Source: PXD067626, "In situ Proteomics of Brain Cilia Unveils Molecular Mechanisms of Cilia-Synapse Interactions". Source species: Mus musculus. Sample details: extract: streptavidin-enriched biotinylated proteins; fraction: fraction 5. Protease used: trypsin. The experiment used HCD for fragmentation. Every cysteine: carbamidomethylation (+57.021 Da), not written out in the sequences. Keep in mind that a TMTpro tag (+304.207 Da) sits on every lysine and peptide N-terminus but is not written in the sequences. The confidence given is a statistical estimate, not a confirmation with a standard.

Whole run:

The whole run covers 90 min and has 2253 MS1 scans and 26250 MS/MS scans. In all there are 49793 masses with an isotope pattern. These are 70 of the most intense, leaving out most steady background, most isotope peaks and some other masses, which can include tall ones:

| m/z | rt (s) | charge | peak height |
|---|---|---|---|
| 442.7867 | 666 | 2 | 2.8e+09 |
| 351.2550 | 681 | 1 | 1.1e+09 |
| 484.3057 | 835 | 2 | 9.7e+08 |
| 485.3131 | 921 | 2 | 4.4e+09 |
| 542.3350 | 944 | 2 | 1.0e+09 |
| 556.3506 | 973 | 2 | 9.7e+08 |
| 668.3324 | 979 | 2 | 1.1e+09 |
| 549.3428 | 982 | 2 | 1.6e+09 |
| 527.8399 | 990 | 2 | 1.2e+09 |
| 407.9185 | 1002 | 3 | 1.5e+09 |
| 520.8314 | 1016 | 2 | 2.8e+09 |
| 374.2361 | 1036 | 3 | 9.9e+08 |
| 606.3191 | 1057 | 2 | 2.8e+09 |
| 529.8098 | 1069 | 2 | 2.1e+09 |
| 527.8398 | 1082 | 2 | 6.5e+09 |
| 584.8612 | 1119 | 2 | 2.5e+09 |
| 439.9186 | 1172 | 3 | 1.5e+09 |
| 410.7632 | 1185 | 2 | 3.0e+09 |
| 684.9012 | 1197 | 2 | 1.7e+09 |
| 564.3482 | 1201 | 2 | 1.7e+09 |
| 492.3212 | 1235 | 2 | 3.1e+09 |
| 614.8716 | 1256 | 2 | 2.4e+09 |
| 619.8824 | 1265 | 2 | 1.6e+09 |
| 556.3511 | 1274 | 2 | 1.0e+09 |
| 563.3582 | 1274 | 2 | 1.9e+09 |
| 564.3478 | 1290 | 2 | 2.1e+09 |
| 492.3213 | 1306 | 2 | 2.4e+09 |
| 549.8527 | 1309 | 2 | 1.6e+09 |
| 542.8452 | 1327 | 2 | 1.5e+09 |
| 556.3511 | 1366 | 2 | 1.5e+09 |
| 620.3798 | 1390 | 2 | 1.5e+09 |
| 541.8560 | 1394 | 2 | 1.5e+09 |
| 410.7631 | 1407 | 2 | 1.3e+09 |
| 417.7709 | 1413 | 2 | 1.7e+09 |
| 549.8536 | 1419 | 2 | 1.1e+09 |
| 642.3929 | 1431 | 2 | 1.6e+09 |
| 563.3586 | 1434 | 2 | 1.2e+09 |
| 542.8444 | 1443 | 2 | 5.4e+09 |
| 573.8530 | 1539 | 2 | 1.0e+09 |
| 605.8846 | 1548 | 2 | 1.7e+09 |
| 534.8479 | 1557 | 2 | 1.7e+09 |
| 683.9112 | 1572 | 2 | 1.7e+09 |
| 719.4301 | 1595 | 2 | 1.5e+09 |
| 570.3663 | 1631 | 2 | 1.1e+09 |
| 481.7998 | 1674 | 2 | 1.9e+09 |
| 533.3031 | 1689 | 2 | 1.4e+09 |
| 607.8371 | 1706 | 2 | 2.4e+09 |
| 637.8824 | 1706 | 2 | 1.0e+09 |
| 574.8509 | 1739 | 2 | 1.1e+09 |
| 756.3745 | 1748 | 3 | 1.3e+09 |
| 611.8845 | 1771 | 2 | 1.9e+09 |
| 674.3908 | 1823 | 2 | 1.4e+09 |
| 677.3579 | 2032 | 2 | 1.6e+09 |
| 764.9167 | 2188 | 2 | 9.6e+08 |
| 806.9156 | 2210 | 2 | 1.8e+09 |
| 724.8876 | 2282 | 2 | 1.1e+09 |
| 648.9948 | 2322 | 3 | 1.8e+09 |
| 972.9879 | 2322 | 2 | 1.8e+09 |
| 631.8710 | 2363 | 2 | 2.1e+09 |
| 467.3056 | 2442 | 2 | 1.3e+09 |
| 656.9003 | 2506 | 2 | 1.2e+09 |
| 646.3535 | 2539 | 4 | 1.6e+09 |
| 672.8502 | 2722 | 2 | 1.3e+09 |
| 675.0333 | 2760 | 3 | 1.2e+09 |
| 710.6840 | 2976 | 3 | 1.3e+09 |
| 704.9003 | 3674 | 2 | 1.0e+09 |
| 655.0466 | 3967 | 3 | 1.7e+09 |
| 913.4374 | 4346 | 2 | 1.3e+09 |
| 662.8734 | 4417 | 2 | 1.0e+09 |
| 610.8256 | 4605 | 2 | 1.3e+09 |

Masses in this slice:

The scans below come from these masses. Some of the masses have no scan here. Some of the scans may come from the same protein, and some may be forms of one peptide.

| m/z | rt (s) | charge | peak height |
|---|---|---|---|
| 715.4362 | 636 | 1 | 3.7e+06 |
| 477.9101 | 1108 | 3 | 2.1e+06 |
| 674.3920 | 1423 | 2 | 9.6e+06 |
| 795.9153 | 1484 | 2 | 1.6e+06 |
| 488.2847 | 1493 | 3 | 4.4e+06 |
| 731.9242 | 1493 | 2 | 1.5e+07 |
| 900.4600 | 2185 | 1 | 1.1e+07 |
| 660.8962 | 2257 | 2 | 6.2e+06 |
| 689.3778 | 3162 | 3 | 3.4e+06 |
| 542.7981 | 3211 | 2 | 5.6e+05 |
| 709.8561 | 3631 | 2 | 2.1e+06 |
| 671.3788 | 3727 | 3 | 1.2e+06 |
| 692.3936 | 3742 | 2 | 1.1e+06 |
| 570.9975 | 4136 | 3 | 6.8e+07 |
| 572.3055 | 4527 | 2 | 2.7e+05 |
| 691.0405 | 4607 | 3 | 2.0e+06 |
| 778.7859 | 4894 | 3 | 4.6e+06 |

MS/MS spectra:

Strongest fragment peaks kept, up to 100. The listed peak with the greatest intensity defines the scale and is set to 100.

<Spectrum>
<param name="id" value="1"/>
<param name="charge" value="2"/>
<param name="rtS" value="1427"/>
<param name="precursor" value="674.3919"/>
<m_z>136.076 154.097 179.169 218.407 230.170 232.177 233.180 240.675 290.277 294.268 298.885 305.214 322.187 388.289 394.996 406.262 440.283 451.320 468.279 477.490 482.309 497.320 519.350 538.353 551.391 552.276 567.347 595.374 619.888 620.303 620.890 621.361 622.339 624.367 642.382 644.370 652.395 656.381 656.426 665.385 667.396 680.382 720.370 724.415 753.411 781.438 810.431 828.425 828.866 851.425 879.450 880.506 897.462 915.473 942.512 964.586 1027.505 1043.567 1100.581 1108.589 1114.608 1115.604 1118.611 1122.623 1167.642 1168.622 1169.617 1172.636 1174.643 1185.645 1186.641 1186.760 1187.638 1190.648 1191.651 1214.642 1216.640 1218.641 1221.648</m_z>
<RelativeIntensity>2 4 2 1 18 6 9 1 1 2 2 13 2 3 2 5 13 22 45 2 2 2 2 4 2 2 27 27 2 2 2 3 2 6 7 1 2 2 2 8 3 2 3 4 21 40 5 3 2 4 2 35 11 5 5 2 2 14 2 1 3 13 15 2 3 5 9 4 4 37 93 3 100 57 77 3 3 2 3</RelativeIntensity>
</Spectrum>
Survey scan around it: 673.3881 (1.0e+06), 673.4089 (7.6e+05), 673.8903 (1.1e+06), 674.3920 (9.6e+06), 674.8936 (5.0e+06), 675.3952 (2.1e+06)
What each peak is:
| m/z | ion |
|---|---|
| 451.320 | y1 +K |
| 538.353 | y2 +S |
| 595.374 | y3 +G |
| 724.415 | y4 +E |
| 781.438 | y5 +G |
| 880.506 | y6 +V |
| 468.279 | b1 +Y |
| 567.347 | b2 +V |
| 624.367 | b3 +G |
| 753.411 | b4 +E |
| 810.431 | b5 +G |
| 897.462 | b6 +S |
| 879.450 | b6-H2O |
| 440.283 | a1 |
| 665.385 | precursor-H2O++ |
| 136.076 | imm. Y |
| 305.214 | intact tag |
Putative IDs: {"YVGEGSK": "very high"}
From: Protein TANC2 (Tanc2, A2A690)

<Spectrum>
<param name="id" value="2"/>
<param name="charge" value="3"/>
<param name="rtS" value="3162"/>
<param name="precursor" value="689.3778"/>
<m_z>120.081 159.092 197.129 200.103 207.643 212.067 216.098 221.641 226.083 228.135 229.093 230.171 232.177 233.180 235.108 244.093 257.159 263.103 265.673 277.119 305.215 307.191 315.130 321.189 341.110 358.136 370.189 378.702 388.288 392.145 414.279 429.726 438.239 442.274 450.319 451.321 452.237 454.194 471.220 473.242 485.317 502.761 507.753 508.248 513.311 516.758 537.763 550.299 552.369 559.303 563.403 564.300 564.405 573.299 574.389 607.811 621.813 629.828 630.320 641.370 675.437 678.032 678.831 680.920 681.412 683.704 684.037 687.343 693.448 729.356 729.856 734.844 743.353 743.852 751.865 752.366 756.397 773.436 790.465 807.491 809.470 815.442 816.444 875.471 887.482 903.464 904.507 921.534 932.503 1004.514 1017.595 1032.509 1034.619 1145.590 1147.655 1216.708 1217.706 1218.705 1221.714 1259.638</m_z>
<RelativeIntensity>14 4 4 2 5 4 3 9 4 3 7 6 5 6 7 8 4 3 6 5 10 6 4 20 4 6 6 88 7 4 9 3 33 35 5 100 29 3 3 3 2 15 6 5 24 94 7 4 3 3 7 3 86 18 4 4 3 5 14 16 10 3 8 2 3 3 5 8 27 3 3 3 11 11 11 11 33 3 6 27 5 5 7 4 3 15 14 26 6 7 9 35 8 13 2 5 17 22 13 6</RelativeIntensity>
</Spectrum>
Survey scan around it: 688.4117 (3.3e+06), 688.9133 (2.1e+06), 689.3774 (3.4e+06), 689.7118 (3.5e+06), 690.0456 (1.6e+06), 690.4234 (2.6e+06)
What each peak is:
| m/z | ion |
|---|---|
| 451.321 | y1 +K |
| 564.405 | y2 +L |
| 693.448 | y3 +E |
| 807.491 | y4 +N |
| 921.534 | y5 +N |
| 1034.619 | y6 +L |
| 442.274 | b1 +H |
| 221.641 | b1++ |
| 513.311 | b2 +A |
| 257.159 | b2++ |
| 641.370 | b3 +Q |
| 321.189 | b3++ |
| 756.397 | b4 +D |
| 378.702 | b4++ |
| 903.464 | b5 +F |
| 452.237 | b5++ |
| 1032.509 | b6 +E |
| 516.758 | b6++ |
| 1145.590 | b7 +L |
| 573.299 | b7++ |
| 1259.638 | b8 +N |
| 630.320 | b8++ |
| 687.343 | b9++ +N |
| 751.865 | b10++ +E |
| 675.437 | y3-H2O |
| 790.465 | y4-NH3 |
| 904.507 | y5-NH3 |
| 1017.595 | y6-NH3 |
| 370.189 | b4-NH3++ |
| 507.753 | b6-H2O++ |
| 508.248 | b6-NH3++ |
| 564.300 | b7-H2O++ |
| 621.813 | b8-NH3++ |
| 678.831 | b9-NH3++ |
| 743.353 | b10-NH3++ |
| 414.279 | a1 |
| 485.317 | a2 |
| 875.471 | a5 |
| 1004.514 | a6 |
| 683.704 | precursor-NH3+++ |
| 200.103 | internal-AQ |
| 216.098 | internal-QD-CO |
| 228.135 | internal-LN |
| 229.093 | internal-NN |
| 235.108 | internal-DF-CO |
| 244.093 | internal-QD |
| 263.103 | internal-DF |
| 277.119 | internal-FE |
| 315.130 | internal-AQD |
| 358.136 | internal-NNE |
| 392.145 | internal-DFE |
| 471.220 | internal-ELNN |
| 120.081 | imm. F |
| 305.215 | intact tag |
| 684.037 | precursor-NH3+++ isotope |
| 743.852 | b10-NH3++ isotope |
| 752.366 | b10++ isotope |
Putative IDs: {"HAQDFELNNELK": "very high"}
From: Ras-specific guanine nucleotide-releasing factor 2 (Rasgrf2, P70392)

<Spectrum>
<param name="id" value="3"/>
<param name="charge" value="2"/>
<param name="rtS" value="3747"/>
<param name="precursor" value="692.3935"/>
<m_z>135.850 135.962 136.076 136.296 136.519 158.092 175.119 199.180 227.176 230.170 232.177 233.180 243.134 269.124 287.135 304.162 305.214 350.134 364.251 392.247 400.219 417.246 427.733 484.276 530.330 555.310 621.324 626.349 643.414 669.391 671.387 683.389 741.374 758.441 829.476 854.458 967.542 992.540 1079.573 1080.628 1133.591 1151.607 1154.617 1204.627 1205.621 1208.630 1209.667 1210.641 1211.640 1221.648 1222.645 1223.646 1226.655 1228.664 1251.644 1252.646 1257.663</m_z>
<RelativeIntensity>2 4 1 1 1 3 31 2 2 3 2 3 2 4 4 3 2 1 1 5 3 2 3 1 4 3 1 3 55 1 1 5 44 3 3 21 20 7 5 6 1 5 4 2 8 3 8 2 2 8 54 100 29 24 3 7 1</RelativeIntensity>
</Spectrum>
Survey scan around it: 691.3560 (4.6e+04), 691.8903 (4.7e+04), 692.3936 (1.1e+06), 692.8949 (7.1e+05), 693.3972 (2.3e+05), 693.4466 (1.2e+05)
What each peak is:
| m/z | ion |
|---|---|
| 175.119 | y1 +R |
| 304.162 | y2 +E |
| 417.246 | y3 +I |
| 530.330 | y4 +L |
| 643.414 | y5 +I |
| 758.441 | y6 +D |
| 829.476 | y7 +A |
| 992.540 | y8 +Y |
| 392.247 | b1 +S |
| 555.310 | b2 +Y |
| 626.349 | b3 +A |
| 741.374 | b4 +D |
| 854.458 | b5 +I |
| 967.542 | b6 +L |
| 1080.628 | b7 +I |
| 1209.667 | b8 +E |
| 158.092 | y1-NH3 |
| 287.135 | y2-NH3 |
| 400.219 | y3-NH3 |
| 364.251 | a1 |
| 683.389 | precursor-H2O++ |
| 199.180 | internal-IL-CO |
| 227.176 | internal-IL |
| 243.134 | internal-IE |
| 350.134 | internal-YAD |
| 136.076 | imm. Y |
| 305.214 | intact tag |
Putative IDs: {"SYADILIER": "very high"}
From: Ras-specific guanine nucleotide-releasing factor 2 (Rasgrf2, P70392)

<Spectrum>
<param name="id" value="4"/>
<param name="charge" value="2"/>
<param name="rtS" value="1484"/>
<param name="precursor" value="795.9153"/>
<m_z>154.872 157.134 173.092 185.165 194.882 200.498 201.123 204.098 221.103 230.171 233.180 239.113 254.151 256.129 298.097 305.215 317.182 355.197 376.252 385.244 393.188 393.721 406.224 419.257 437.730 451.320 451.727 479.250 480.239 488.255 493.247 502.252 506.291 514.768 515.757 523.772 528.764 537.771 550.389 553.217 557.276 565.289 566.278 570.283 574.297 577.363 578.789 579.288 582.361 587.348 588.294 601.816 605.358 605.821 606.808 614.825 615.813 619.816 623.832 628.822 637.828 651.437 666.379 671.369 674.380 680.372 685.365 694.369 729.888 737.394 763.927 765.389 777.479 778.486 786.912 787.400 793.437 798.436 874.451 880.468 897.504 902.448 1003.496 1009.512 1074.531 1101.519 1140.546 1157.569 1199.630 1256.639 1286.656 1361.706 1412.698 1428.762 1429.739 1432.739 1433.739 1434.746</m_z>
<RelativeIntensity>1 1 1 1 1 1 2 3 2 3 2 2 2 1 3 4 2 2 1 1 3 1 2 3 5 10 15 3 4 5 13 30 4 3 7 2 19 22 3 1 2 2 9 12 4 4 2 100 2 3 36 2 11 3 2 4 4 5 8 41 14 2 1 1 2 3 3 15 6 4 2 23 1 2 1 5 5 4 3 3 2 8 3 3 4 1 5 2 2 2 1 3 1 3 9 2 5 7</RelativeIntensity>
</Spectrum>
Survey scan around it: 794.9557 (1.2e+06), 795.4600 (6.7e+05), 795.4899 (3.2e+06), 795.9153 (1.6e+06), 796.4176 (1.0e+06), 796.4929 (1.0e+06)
What each peak is:
| m/z | ion |
|---|---|
| 204.098 | y2 +AN |
| 317.182 | y3 +I |
| 419.257 | b1 +N |
| 506.291 | b2 +S |
| 605.358 | b3 +V |
| 765.389 | b4 +C |
| 902.448 | b5 +H |
| 1003.496 | b6 +T |
| 502.252 | b6++ |
| 1074.531 | b7 +A |
| 537.771 | b7++ |
| 588.294 | b8++ +T |
| 637.828 | b9++ +V |
| 694.369 | b10++ +I |
| 729.888 | b11++ +A |
| 671.369 | y7-H2O |
| 587.348 | b3-H2O |
| 493.247 | b6-H2O++ |
| 528.764 | b7-H2O++ |
| 1157.569 | b8-H2O |
| 579.288 | b8-H2O++ |
| 1256.639 | b9-H2O |
| 628.822 | b9-H2O++ |
| 685.365 | b10-H2O++ |
| 577.363 | a3 |
| 737.394 | a4 |
| 874.451 | a5 |
| 786.912 | precursor-H2O++ |
| 787.400 | precursor-NH3++ |
| 173.092 | internal-TA |
| 201.123 | internal-TV |
| 221.103 | internal-HT-H2O |
| 239.113 | internal-HT |
| 298.097 | internal-CH |
| 385.244 | internal-ATVI |
| 305.215 | intact tag |
Putative IDs: {"NSVCHTATVIAN": "very high"}
From: 26S proteasome non-ATPase regulatory subunit 1 (Psmd1, Q3TXS7)

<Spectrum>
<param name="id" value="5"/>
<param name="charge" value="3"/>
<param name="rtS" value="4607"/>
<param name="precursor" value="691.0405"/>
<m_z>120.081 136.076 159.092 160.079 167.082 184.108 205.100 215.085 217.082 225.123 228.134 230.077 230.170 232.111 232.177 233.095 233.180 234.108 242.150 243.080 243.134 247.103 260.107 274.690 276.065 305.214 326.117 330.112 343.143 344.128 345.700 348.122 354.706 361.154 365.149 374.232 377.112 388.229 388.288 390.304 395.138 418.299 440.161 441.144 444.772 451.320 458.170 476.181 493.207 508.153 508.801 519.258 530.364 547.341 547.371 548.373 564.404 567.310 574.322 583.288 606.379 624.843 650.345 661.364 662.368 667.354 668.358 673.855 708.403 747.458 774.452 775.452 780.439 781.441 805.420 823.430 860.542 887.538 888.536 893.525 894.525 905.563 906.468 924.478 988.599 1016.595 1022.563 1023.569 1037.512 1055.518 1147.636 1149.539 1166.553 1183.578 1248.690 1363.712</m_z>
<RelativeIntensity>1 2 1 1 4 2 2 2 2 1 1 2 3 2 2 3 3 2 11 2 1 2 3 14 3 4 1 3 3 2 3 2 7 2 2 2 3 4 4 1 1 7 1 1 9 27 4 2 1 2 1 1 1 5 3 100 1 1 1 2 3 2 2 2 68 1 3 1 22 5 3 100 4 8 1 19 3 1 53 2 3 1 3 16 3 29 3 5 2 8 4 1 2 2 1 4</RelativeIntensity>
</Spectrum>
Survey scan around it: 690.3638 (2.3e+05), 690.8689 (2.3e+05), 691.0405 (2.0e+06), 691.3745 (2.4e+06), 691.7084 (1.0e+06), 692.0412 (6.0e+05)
What each peak is:
| m/z | ion |
|---|---|
| 451.320 | y1 +K |
| 548.373 | y2 +P |
| 274.690 | y2++ |
| 708.403 | y3 +C |
| 354.706 | y3++ |
| 823.430 | y4 +D |
| 924.478 | y5 +T |
| 1055.518 | y6 +M |
| 1183.578 | y7 +Q |
| 418.299 | b1 +L |
| 547.341 | b2 +E |
| 662.368 | b3 +D |
| 775.452 | b4 +I |
| 888.536 | b5 +I |
| 1016.595 | b6 +Q |
| 1147.636 | b7 +M |
| 1248.690 | b8 +T |
| 1363.712 | b9 +D |
| 530.364 | y2-H2O |
| 805.420 | y4-H2O |
| 906.468 | y5-H2O |
| 1037.512 | y6-H2O |
| 519.258 | y6-H2O++ |
| 1166.553 | y7-NH3 |
| 583.288 | y7-H2O++ |
| 390.304 | a1 |
| 747.458 | a4 |
| 860.542 | a5 |
| 988.599 | a6 |
| 205.100 | internal-MT-CO |
| 215.085 | internal-MT-H2O |
| 217.082 | internal-TD |
| 232.111 | internal-QM-CO |
| 233.095 | internal-MT |
| 242.150 | internal-IQ |
| 260.107 | internal-QM |
| 276.065 | internal-DC |
| 330.112 | internal-MTD-H2O |
| 343.143 | internal-QMT-H2O |
| 348.122 | internal-MTD |
| 361.154 | internal-QMT |
| 377.112 | internal-TDC |
| 476.181 | internal-QMTD |
| 508.153 | internal-MTDC |
| 305.214 | intact tag |
Putative IDs: {"LEDIIQMTDCPK": "very high"}
From: Ras-specific guanine nucleotide-releasing factor 2 (Rasgrf2, P70392)

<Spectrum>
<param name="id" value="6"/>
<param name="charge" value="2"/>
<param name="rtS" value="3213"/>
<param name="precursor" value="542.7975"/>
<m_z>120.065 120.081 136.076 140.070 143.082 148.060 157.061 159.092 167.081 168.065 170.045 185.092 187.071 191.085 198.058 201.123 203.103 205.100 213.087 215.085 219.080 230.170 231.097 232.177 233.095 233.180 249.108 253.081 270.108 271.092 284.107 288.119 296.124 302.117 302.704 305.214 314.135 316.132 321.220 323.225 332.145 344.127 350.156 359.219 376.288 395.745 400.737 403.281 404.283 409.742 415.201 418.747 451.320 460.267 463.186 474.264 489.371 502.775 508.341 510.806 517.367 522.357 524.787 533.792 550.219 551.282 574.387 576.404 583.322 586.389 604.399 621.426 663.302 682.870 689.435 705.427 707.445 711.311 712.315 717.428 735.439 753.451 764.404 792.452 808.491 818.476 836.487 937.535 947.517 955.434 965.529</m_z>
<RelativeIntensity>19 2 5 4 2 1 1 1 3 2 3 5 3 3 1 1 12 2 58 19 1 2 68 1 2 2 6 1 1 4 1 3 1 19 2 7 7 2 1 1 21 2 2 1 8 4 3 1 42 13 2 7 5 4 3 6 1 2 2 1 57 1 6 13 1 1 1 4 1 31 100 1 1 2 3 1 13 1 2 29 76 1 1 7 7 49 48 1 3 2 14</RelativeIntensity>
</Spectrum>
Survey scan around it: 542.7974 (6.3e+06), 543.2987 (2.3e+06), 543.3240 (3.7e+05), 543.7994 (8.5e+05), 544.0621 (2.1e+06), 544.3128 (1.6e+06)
What each peak is:
| m/z | ion |
|---|---|
| 120.065 | y1 +T |
| 249.108 | y2 +E |
| 350.156 | y3 +T |
| 404.283 | b1 +V |
| 517.367 | b2 +L |
| 604.399 | b3 +S |
| 735.439 | b4 +M |
| 836.487 | b5 +T |
| 965.529 | b6 +E |
| 231.097 | y2-H2O |
| 332.145 | y3-H2O |
| 463.186 | y4-H2O |
| 550.219 | y5-H2O |
| 663.302 | y6-H2O |
| 586.389 | b3-H2O |
| 717.428 | b4-H2O |
| 818.476 | b5-H2O |
| 947.517 | b6-H2O |
| 376.288 | a1 |
| 489.371 | a2 |
| 576.404 | a3 |
| 707.445 | a4 |
| 808.491 | a5 |
| 937.535 | a6 |
| 533.792 | precursor-H2O++ |
| 191.085 | internal-SM-CO |
| 201.123 | internal-LS |
| 205.100 | internal-MT-CO |
| 215.085 | internal-MT-H2O |
| 219.080 | internal-SM |
| 233.095 | internal-MT |
| 305.214 | intact tag |
Putative IDs: {"VLSMTET": "very high"}
From: 26S proteasome non-ATPase regulatory subunit 1 (Psmd1, Q3TXS7)

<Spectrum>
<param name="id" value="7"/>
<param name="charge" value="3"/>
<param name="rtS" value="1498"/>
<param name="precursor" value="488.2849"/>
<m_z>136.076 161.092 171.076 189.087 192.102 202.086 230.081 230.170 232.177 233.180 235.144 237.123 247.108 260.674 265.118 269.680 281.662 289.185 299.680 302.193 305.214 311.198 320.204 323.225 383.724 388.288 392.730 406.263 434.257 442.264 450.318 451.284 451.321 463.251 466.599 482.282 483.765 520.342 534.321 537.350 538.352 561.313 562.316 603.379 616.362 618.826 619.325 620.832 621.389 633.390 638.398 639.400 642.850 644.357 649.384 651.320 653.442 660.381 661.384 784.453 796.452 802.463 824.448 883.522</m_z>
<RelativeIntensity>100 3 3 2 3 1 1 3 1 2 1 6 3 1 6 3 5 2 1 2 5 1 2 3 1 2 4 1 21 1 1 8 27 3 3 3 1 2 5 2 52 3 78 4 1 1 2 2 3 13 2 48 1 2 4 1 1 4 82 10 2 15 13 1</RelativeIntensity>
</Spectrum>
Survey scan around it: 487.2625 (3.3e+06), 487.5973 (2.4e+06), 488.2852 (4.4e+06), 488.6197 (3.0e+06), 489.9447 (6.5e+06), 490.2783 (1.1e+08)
What each peak is:
| m/z | ion |
|---|---|
| 451.321 | y1 +K |
| 538.352 | y2 +S |
| 269.680 | y2++ |
| 639.400 | y3 +T |
| 320.204 | y3++ |
| 802.463 | y4 +Y |
| 434.257 | b1 +E |
| 562.316 | b2 +Q |
| 661.384 | b3 +V |
| 824.448 | b4 +Y |
| 520.342 | y2-H2O |
| 260.674 | y2-H2O++ |
| 621.389 | y3-H2O |
| 311.198 | y3-H2O++ |
| 784.453 | y4-H2O |
| 392.730 | y4-H2O++ |
| 883.522 | y5-H2O |
| 442.264 | y5-H2O++ |
| 644.357 | b3-NH3 |
| 406.263 | a1 |
| 534.321 | a2 |
| 633.390 | a3 |
| 796.452 | a4 |
| 482.282 | precursor-H2O+++ |
| 161.092 | internal-TS-CO |
| 171.076 | internal-TS-H2O |
| 189.087 | internal-TS |
| 237.123 | internal-YT-CO |
| 247.108 | internal-YT-H2O |
| 265.118 | internal-YT |
| 136.076 | imm. Y |
| 305.214 | intact tag |
Putative IDs: {"EQVYTSK": "very high"}
From: Plexin-A4 (Plxna4, Q80UG2)

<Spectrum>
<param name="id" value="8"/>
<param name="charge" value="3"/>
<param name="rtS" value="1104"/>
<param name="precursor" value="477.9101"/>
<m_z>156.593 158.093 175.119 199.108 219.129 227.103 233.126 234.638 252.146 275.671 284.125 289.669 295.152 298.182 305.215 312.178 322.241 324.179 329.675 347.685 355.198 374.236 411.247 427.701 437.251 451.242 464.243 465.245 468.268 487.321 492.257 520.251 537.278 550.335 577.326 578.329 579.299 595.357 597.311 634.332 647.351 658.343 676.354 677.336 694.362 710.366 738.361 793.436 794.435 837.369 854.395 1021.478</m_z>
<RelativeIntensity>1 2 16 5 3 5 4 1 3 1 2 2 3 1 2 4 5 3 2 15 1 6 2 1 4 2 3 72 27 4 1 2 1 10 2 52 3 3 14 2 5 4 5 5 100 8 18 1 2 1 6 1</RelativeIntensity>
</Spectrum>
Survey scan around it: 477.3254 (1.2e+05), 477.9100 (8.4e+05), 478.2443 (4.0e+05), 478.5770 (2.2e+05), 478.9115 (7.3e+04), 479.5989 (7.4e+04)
What each peak is:
| m/z | ion |
|---|---|
| 175.119 | y1 +R |
| 312.178 | y2 +H |
| 156.593 | y2++ |
| 411.247 | y3 +V |
| 468.268 | y4 +G |
| 234.638 | y4++ |
| 597.311 | y5 +E |
| 694.362 | y6 +P |
| 347.685 | y6++ |
| 854.395 | y7 +C |
| 427.701 | y7++ |
| 465.245 | b1 +C |
| 578.329 | b2 +L |
| 738.361 | b3 +C |
| 1021.478 | b6 +PEG |
| 158.093 | y1-NH3 |
| 295.152 | y2-NH3 |
| 451.242 | y4-NH3 |
| 579.299 | y5-H2O |
| 676.354 | y6-H2O |
| 677.336 | y6-NH3 |
| 837.369 | y7-NH3 |
| 437.251 | a1 |
| 550.335 | a2 |
| 710.366 | a3 |
| 199.108 | internal-PE-CO |
| 227.103 | internal-PE |
| 284.125 | internal-PEG |
| 520.251 | internal-PEGVH |
| 305.215 | intact tag |
Putative IDs: {"CLCPEGVHR": "very high"}
From: CDP-diacylglycerol--glycerol-3-phosphate 3-phosphatidyltransferase, mitochondrial (Pgs1, Q8BHF7)

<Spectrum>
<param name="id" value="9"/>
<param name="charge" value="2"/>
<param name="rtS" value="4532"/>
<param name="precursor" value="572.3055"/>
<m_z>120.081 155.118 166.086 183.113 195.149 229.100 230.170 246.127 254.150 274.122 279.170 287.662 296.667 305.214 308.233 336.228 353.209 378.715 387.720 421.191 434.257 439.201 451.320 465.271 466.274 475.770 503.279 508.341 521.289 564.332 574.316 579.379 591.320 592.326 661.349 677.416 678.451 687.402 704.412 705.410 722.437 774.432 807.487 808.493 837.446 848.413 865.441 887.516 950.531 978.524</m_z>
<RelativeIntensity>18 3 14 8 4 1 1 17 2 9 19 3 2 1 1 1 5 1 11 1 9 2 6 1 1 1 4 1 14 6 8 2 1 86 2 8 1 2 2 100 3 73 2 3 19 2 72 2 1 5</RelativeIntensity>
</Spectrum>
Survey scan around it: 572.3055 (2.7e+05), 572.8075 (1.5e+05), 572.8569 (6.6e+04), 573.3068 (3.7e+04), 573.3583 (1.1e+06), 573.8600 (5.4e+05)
What each peak is:
| m/z | ion |
|---|---|
| 166.086 | y1 +F |
| 279.170 | y2 +L |
| 439.201 | y3 +C |
| 434.257 | b1 +E |
| 521.289 | b2 +S |
| 592.326 | b3 +A |
| 705.410 | b4 +L |
| 865.441 | b5 +C |
| 978.524 | b6 +L |
| 421.191 | y3-H2O |
| 503.279 | b2-H2O |
| 574.316 | b3-H2O |
| 687.402 | b4-H2O |
| 564.332 | a3 |
| 677.416 | a4 |
| 837.446 | a5 |
| 950.531 | a6 |
| 246.127 | internal-LC-CO |
| 274.122 | internal-LC |
| 120.081 | imm. F |
| 305.214 | intact tag |
Putative IDs: {"ESALCLF": "low", "ESALCIF": "low"}
From: Plexin-A4 (Plxna4, Q80UG2) (or a close relative)

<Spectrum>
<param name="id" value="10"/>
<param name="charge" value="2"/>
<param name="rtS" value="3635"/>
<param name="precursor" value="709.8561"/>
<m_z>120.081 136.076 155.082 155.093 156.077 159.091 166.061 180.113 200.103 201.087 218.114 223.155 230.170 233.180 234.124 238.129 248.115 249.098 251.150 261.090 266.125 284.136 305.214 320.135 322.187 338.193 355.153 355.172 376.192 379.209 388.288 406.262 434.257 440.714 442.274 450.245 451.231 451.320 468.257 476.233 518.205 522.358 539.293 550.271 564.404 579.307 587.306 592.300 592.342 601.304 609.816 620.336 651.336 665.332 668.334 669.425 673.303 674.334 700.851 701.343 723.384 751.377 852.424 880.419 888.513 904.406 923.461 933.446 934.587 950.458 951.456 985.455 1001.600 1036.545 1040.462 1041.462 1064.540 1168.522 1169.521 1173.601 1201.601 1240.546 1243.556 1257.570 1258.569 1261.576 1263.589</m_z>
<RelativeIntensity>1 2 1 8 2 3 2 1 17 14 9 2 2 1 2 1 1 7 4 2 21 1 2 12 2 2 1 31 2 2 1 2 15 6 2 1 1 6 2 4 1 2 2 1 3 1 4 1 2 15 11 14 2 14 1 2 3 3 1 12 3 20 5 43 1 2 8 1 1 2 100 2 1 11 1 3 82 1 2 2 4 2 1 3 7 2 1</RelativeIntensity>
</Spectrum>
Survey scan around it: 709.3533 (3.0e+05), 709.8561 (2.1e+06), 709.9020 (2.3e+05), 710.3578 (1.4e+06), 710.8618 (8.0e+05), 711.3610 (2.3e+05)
What each peak is:
| m/z | ion |
|---|---|
| 218.114 | y2 +QA |
| 355.172 | y3 +H |
| 468.257 | y4 +I |
| 539.293 | y5 +A |
| 668.334 | y6 +E |
| 985.455 | y8 +WM |
| 434.257 | b1 +E |
| 620.336 | b2 +W |
| 751.377 | b3 +M |
| 880.419 | b4 +E |
| 951.456 | b5 +A |
| 1064.540 | b6 +I |
| 1201.601 | b7 +H |
| 601.304 | b7++ |
| 665.332 | b8++ +Q |
| 200.103 | y2-H2O |
| 201.087 | y2-NH3 |
| 450.245 | y4-H2O |
| 451.231 | y4-NH3 |
| 933.446 | b5-H2O |
| 592.300 | b7-H2O++ |
| 406.262 | a1 |
| 592.342 | a2 |
| 723.384 | a3 |
| 852.424 | a4 |
| 923.461 | a5 |
| 1036.545 | a6 |
| 1173.601 | a7 |
| 700.851 | precursor-H2O++ |
| 701.343 | precursor-NH3++ |
| 223.155 | internal-IH-CO |
| 238.129 | internal-HQ-CO |
| 251.150 | internal-IH |
| 261.090 | internal-ME |
| 266.125 | internal-HQ |
| 322.187 | internal-AIH |
| 379.209 | internal-IHQ |
| 518.205 | internal-WMEA |
| 159.091 | imm. W |
| 305.214 | intact tag |
Putative IDs: {"EWMEAIHQA": "very high"}
From: Ras-specific guanine nucleotide-releasing factor 2 (Rasgrf2, P70392)

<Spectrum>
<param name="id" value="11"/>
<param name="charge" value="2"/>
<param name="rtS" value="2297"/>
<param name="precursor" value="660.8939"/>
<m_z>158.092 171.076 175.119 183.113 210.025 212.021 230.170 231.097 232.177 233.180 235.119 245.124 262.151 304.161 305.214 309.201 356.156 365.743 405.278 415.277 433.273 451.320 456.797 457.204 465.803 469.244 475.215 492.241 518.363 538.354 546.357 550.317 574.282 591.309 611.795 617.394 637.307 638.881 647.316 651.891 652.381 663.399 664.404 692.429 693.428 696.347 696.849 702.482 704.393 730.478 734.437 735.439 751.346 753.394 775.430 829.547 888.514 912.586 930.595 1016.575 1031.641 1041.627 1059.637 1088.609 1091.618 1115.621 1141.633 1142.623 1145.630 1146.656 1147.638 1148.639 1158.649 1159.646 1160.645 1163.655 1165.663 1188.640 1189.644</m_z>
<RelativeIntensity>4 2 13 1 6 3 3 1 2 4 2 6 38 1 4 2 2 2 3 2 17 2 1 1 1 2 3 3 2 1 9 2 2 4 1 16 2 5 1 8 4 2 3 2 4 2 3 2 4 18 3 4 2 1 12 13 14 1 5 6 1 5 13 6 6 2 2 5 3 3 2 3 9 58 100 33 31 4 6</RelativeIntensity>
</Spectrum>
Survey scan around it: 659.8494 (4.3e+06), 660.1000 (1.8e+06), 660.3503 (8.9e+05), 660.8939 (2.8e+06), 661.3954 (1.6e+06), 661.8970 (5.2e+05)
What each peak is:
| m/z | ion |
|---|---|
| 175.119 | y1 +R |
| 262.151 | y2 +S |
| 492.241 | y4 +TE |
| 591.309 | y5 +V |
| 704.393 | y6 +I |
| 775.430 | y7 +A |
| 888.514 | y8 +I |
| 433.273 | b1 +Q |
| 546.357 | b2 +I |
| 617.394 | b3 +A |
| 730.478 | b4 +I |
| 829.547 | b5 +V |
| 930.595 | b6 +T |
| 1059.637 | b7 +E |
| 158.092 | y1-NH3 |
| 245.124 | y2-NH3 |
| 475.215 | y4-NH3 |
| 574.282 | y5-NH3 |
| 912.586 | b6-H2O |
| 1041.627 | b7-H2O |
| 405.278 | a1 |
| 518.363 | a2 |
| 702.482 | a4 |
| 1031.641 | a7 |
| 651.891 | precursor-H2O++ |
| 652.381 | precursor-NH3++ |
| 305.214 | intact tag |
Putative IDs: {"QIAIVTESR": "very high"}
From: CDP-diacylglycerol--glycerol-3-phosphate 3-phosphatidyltransferase, mitochondrial (Pgs1, Q8BHF7)

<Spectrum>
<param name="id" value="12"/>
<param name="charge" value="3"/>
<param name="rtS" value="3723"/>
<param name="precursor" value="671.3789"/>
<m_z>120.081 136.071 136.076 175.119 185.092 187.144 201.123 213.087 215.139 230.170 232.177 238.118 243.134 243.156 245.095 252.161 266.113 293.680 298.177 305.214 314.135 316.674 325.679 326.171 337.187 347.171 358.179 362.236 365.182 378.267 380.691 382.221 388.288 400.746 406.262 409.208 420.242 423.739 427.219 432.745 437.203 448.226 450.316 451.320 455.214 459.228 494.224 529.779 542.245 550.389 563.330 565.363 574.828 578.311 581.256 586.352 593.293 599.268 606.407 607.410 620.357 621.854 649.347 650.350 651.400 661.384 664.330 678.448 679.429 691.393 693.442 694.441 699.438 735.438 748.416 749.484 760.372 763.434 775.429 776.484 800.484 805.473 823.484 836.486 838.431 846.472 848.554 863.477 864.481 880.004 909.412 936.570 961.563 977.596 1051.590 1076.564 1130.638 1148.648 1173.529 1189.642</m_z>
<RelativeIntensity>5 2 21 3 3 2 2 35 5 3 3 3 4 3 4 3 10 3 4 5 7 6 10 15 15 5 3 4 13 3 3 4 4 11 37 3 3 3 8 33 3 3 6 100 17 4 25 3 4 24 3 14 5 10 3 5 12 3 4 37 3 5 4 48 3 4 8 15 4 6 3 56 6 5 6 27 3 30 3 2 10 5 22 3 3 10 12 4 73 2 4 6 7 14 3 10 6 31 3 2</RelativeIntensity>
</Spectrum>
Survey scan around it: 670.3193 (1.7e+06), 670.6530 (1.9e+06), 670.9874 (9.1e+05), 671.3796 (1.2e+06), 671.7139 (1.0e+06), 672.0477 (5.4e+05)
What each peak is:
| m/z | ion |
|---|---|
| 451.320 | y1 +K |
| 550.389 | y2 +V |
| 607.410 | y3 +G |
| 694.441 | y4 +S |
| 823.484 | y5 +E |
| 936.570 | y6 +L |
| 1051.590 | y7 +D |
| 1148.648 | y8 +P |
| 574.828 | y8++ |
| 406.262 | b1 +T |
| 650.350 | b3 +PM[Oxidation] |
| 763.434 | b4 +I |
| 864.481 | b5 +T |
| 1076.564 | b7 +PD |
| 1189.642 | b8 +L |
| 805.473 | y5-H2O |
| 1130.638 | y8-H2O |
| 586.352 | b3-CH4SO |
| 699.438 | b4-CH4SO |
| 800.484 | b5-CH4SO |
| 846.472 | b5-H2O |
| 378.267 | a1 |
| 735.438 | a4 |
| 836.486 | a5 |
| 185.092 | internal-PD-CO |
| 187.144 | internal-IT-CO |
| 213.087 | internal-PD |
| 215.139 | internal-IT |
| 243.134 | internal-LE |
| 245.095 | internal-PM[Oxidation] |
| 314.135 | internal-TPD |
| 326.171 | internal-PDL |
| 358.179 | internal-PM[Oxidation]I |
| 427.219 | internal-ITPD |
| 455.214 | internal-PDLE |
| 459.228 | internal-PM[Oxidation]IT |
| 542.245 | internal-PDLES |
| 599.268 | internal-PDLESG |
| 305.214 | intact tag |
Putative IDs: {"TPM[Oxidation]ITPDLESGVK": "very high"}
From: Plexin-A4 (Plxna4, Q80UG2)

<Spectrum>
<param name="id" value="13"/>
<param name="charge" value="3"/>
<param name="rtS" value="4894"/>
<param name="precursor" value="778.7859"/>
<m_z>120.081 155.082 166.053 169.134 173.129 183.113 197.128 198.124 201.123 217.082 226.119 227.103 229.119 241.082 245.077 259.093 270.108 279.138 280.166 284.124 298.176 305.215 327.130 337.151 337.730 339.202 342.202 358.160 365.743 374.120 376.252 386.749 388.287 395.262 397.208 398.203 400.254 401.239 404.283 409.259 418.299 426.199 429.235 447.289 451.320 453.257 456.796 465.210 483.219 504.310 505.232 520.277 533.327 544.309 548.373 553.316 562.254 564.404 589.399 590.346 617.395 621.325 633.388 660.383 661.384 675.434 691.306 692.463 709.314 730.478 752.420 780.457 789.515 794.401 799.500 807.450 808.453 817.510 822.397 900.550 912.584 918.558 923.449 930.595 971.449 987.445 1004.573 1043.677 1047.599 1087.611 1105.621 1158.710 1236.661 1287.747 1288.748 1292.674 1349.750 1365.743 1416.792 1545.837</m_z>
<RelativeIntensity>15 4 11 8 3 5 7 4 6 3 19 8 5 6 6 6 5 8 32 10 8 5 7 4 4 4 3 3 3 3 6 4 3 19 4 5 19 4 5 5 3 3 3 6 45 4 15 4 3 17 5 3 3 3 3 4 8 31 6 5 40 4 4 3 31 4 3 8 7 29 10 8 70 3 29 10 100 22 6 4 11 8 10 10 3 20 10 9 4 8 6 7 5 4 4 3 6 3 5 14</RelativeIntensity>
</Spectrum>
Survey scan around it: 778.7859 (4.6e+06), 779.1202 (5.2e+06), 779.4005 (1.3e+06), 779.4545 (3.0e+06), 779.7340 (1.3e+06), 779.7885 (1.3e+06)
What each peak is:
| m/z | ion |
|---|---|
| 451.320 | y1 +K |
| 564.404 | y2 +L |
| 692.463 | y3 +Q |
| 789.515 | y4 +P |
| 395.262 | y4++ |
| 918.558 | y5 +E |
| 1047.599 | y6 +E |
| 376.252 | b1 +A |
| 447.289 | b2 +A |
| 504.310 | b3 +G |
| 617.395 | b4 +I |
| 730.478 | b5 +I |
| 817.510 | b6 +S |
| 930.595 | b7 +L |
| 1043.677 | b8 +L |
| 1158.710 | b9 +D |
| 1287.747 | b10 +E |
| 1416.792 | b11 +E |
| 1545.837 | b12 +E |
| 675.434 | y3-NH3 |
| 386.749 | y4-NH3++ |
| 900.550 | y5-H2O |
| 799.500 | b6-H2O |
| 912.584 | b7-H2O |
| 589.399 | a4 |
| 173.129 | internal-IS-CO |
| 183.113 | internal-IS-H2O |
| 198.124 | internal-PQ-CO |
| 201.123 | internal-IS |
| 217.082 | internal-DE-CO |
| 226.119 | internal-PQ |
| 227.103 | internal-EP |
| 229.119 | internal-LD |
| 241.082 | internal-EE-H2O |
| 245.077 | internal-DE |
| 259.093 | internal-EE |
| 339.202 | internal-PQL |
| 342.202 | internal-LLD |
| 358.160 | internal-LDE |
| 374.120 | internal-DEE |
| 429.235 | internal-SLLD |
| 305.215 | intact tag |
| 1288.748 | b10 isotope |
Putative IDs: {"AAGIISLLDEEEPQLK": "very high"}
From: 26S proteasome non-ATPase regulatory subunit 1 (Psmd1, Q3TXS7)

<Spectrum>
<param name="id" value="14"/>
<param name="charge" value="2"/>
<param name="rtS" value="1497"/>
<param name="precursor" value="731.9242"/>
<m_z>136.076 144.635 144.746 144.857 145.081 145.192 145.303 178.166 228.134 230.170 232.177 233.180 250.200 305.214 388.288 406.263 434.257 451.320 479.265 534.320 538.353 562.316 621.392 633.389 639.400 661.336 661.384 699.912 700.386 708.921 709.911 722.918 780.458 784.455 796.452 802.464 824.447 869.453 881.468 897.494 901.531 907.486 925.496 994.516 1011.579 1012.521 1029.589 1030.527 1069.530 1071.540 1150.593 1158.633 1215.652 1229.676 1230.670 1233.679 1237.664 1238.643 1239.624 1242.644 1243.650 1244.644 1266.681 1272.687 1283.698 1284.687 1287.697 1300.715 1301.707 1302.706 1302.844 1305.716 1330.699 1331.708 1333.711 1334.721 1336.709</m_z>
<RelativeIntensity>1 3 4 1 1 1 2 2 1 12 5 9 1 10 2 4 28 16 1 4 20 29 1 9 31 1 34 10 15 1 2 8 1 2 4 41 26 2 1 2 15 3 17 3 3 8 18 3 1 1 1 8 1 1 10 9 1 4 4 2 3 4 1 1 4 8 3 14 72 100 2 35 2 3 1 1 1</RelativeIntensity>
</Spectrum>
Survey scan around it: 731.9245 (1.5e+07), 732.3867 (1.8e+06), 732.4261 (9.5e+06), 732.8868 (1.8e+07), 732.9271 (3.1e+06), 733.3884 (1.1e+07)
The same neutral mass as scan 7, in a different charge state and at about the same time. The peaks in common include that scan's b1, b2, b3, b4, y1, y2, y3 and y4.
What each peak is:
| m/z | ion |
|---|---|
| 451.320 | y1 +K |
| 538.353 | y2 +S |
| 639.400 | y3 +T |
| 802.464 | y4 +Y |
| 901.531 | y5 +V |
| 1029.589 | y6 +Q |
| 434.257 | b1 +E |
| 562.316 | b2 +Q |
| 661.384 | b3 +V |
| 824.447 | b4 +Y |
| 925.496 | b5 +T |
| 1012.521 | b6 +S |
| 621.392 | y3-H2O |
| 784.455 | y4-H2O |
| 1011.579 | y6-H2O |
| 907.486 | b5-H2O |
| 994.516 | b6-H2O |
| 406.263 | a1 |
| 534.320 | a2 |
| 633.389 | a3 |
| 796.452 | a4 |
| 722.918 | precursor-H2O++ |
| 228.134 | internal-QV |
| 136.076 | imm. Y |
| 305.214 | intact tag |
Putative IDs: {"EQVYTSK": "very high"}
From: Plexin-A4 (Plxna4, Q80UG2)

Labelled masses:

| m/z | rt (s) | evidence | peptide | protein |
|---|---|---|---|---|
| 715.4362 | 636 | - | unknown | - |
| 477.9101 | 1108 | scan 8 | CLCPEGVHR | Pgs1 |
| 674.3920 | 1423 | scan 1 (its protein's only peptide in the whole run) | YVGEGSK | Tanc2 (rests on one peptide) |
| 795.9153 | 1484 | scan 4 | NSVCHTATVIAN | Psmd1 |
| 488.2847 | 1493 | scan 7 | EQVYTSK | Plxna4 |
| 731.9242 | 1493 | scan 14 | EQVYTSK | Plxna4 |
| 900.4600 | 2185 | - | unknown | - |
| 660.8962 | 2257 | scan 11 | QIAIVTESR | Pgs1 |
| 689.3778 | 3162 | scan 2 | HAQDFELNNELK | Rasgrf2 |
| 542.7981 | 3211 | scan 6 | VLSMTET | Psmd1 |
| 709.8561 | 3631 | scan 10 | EWMEAIHQA | Rasgrf2 |
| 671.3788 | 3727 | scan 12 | TPM[Oxidation]ITPDLESGVK | Plxna4 |
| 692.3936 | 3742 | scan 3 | SYADILIER | Rasgrf2 |
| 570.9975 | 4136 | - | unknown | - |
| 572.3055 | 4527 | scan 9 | ESALCLF (I or L uncertain) | Plxna4 (or a close relative) |
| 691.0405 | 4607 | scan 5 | LEDIIQMTDCPK | Rasgrf2 |
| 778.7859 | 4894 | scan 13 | AAGIISLLDEEEPQLK | Psmd1 |

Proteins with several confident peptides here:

- Scans 2, 3, 5 and 10: 4 peptides of Ras-specific guanine nucleotide-releasing factor 2 (Rasgrf2, P70392). These scans cover residues 123-140, 881-892 and 935-946 of its 1189 residues.
- Scans 4, 6 and 13: 3 peptides of 26S proteasome non-ATPase regulatory subunit 1 (Psmd1, Q3TXS7). These scans cover residues 5-20, 362-373 and 891-897 of its 953 residues.
- Scans 7, 9, 12 and 14: 3 peptides of Plexin-A4 (Plxna4, Q80UG2). These scans cover residues 272-278, 351-357 and 1637-1649 of its 1893 residues. 1 of the peptides could also come from a close relative.
- Scans 8 and 11: 2 peptides of CDP-diacylglycerol--glycerol-3-phosphate 3-phosphatidyltransferase, mitochondrial (Pgs1, Q8BHF7). These scans cover residues 68-76 and 498-506 of its 553 residues.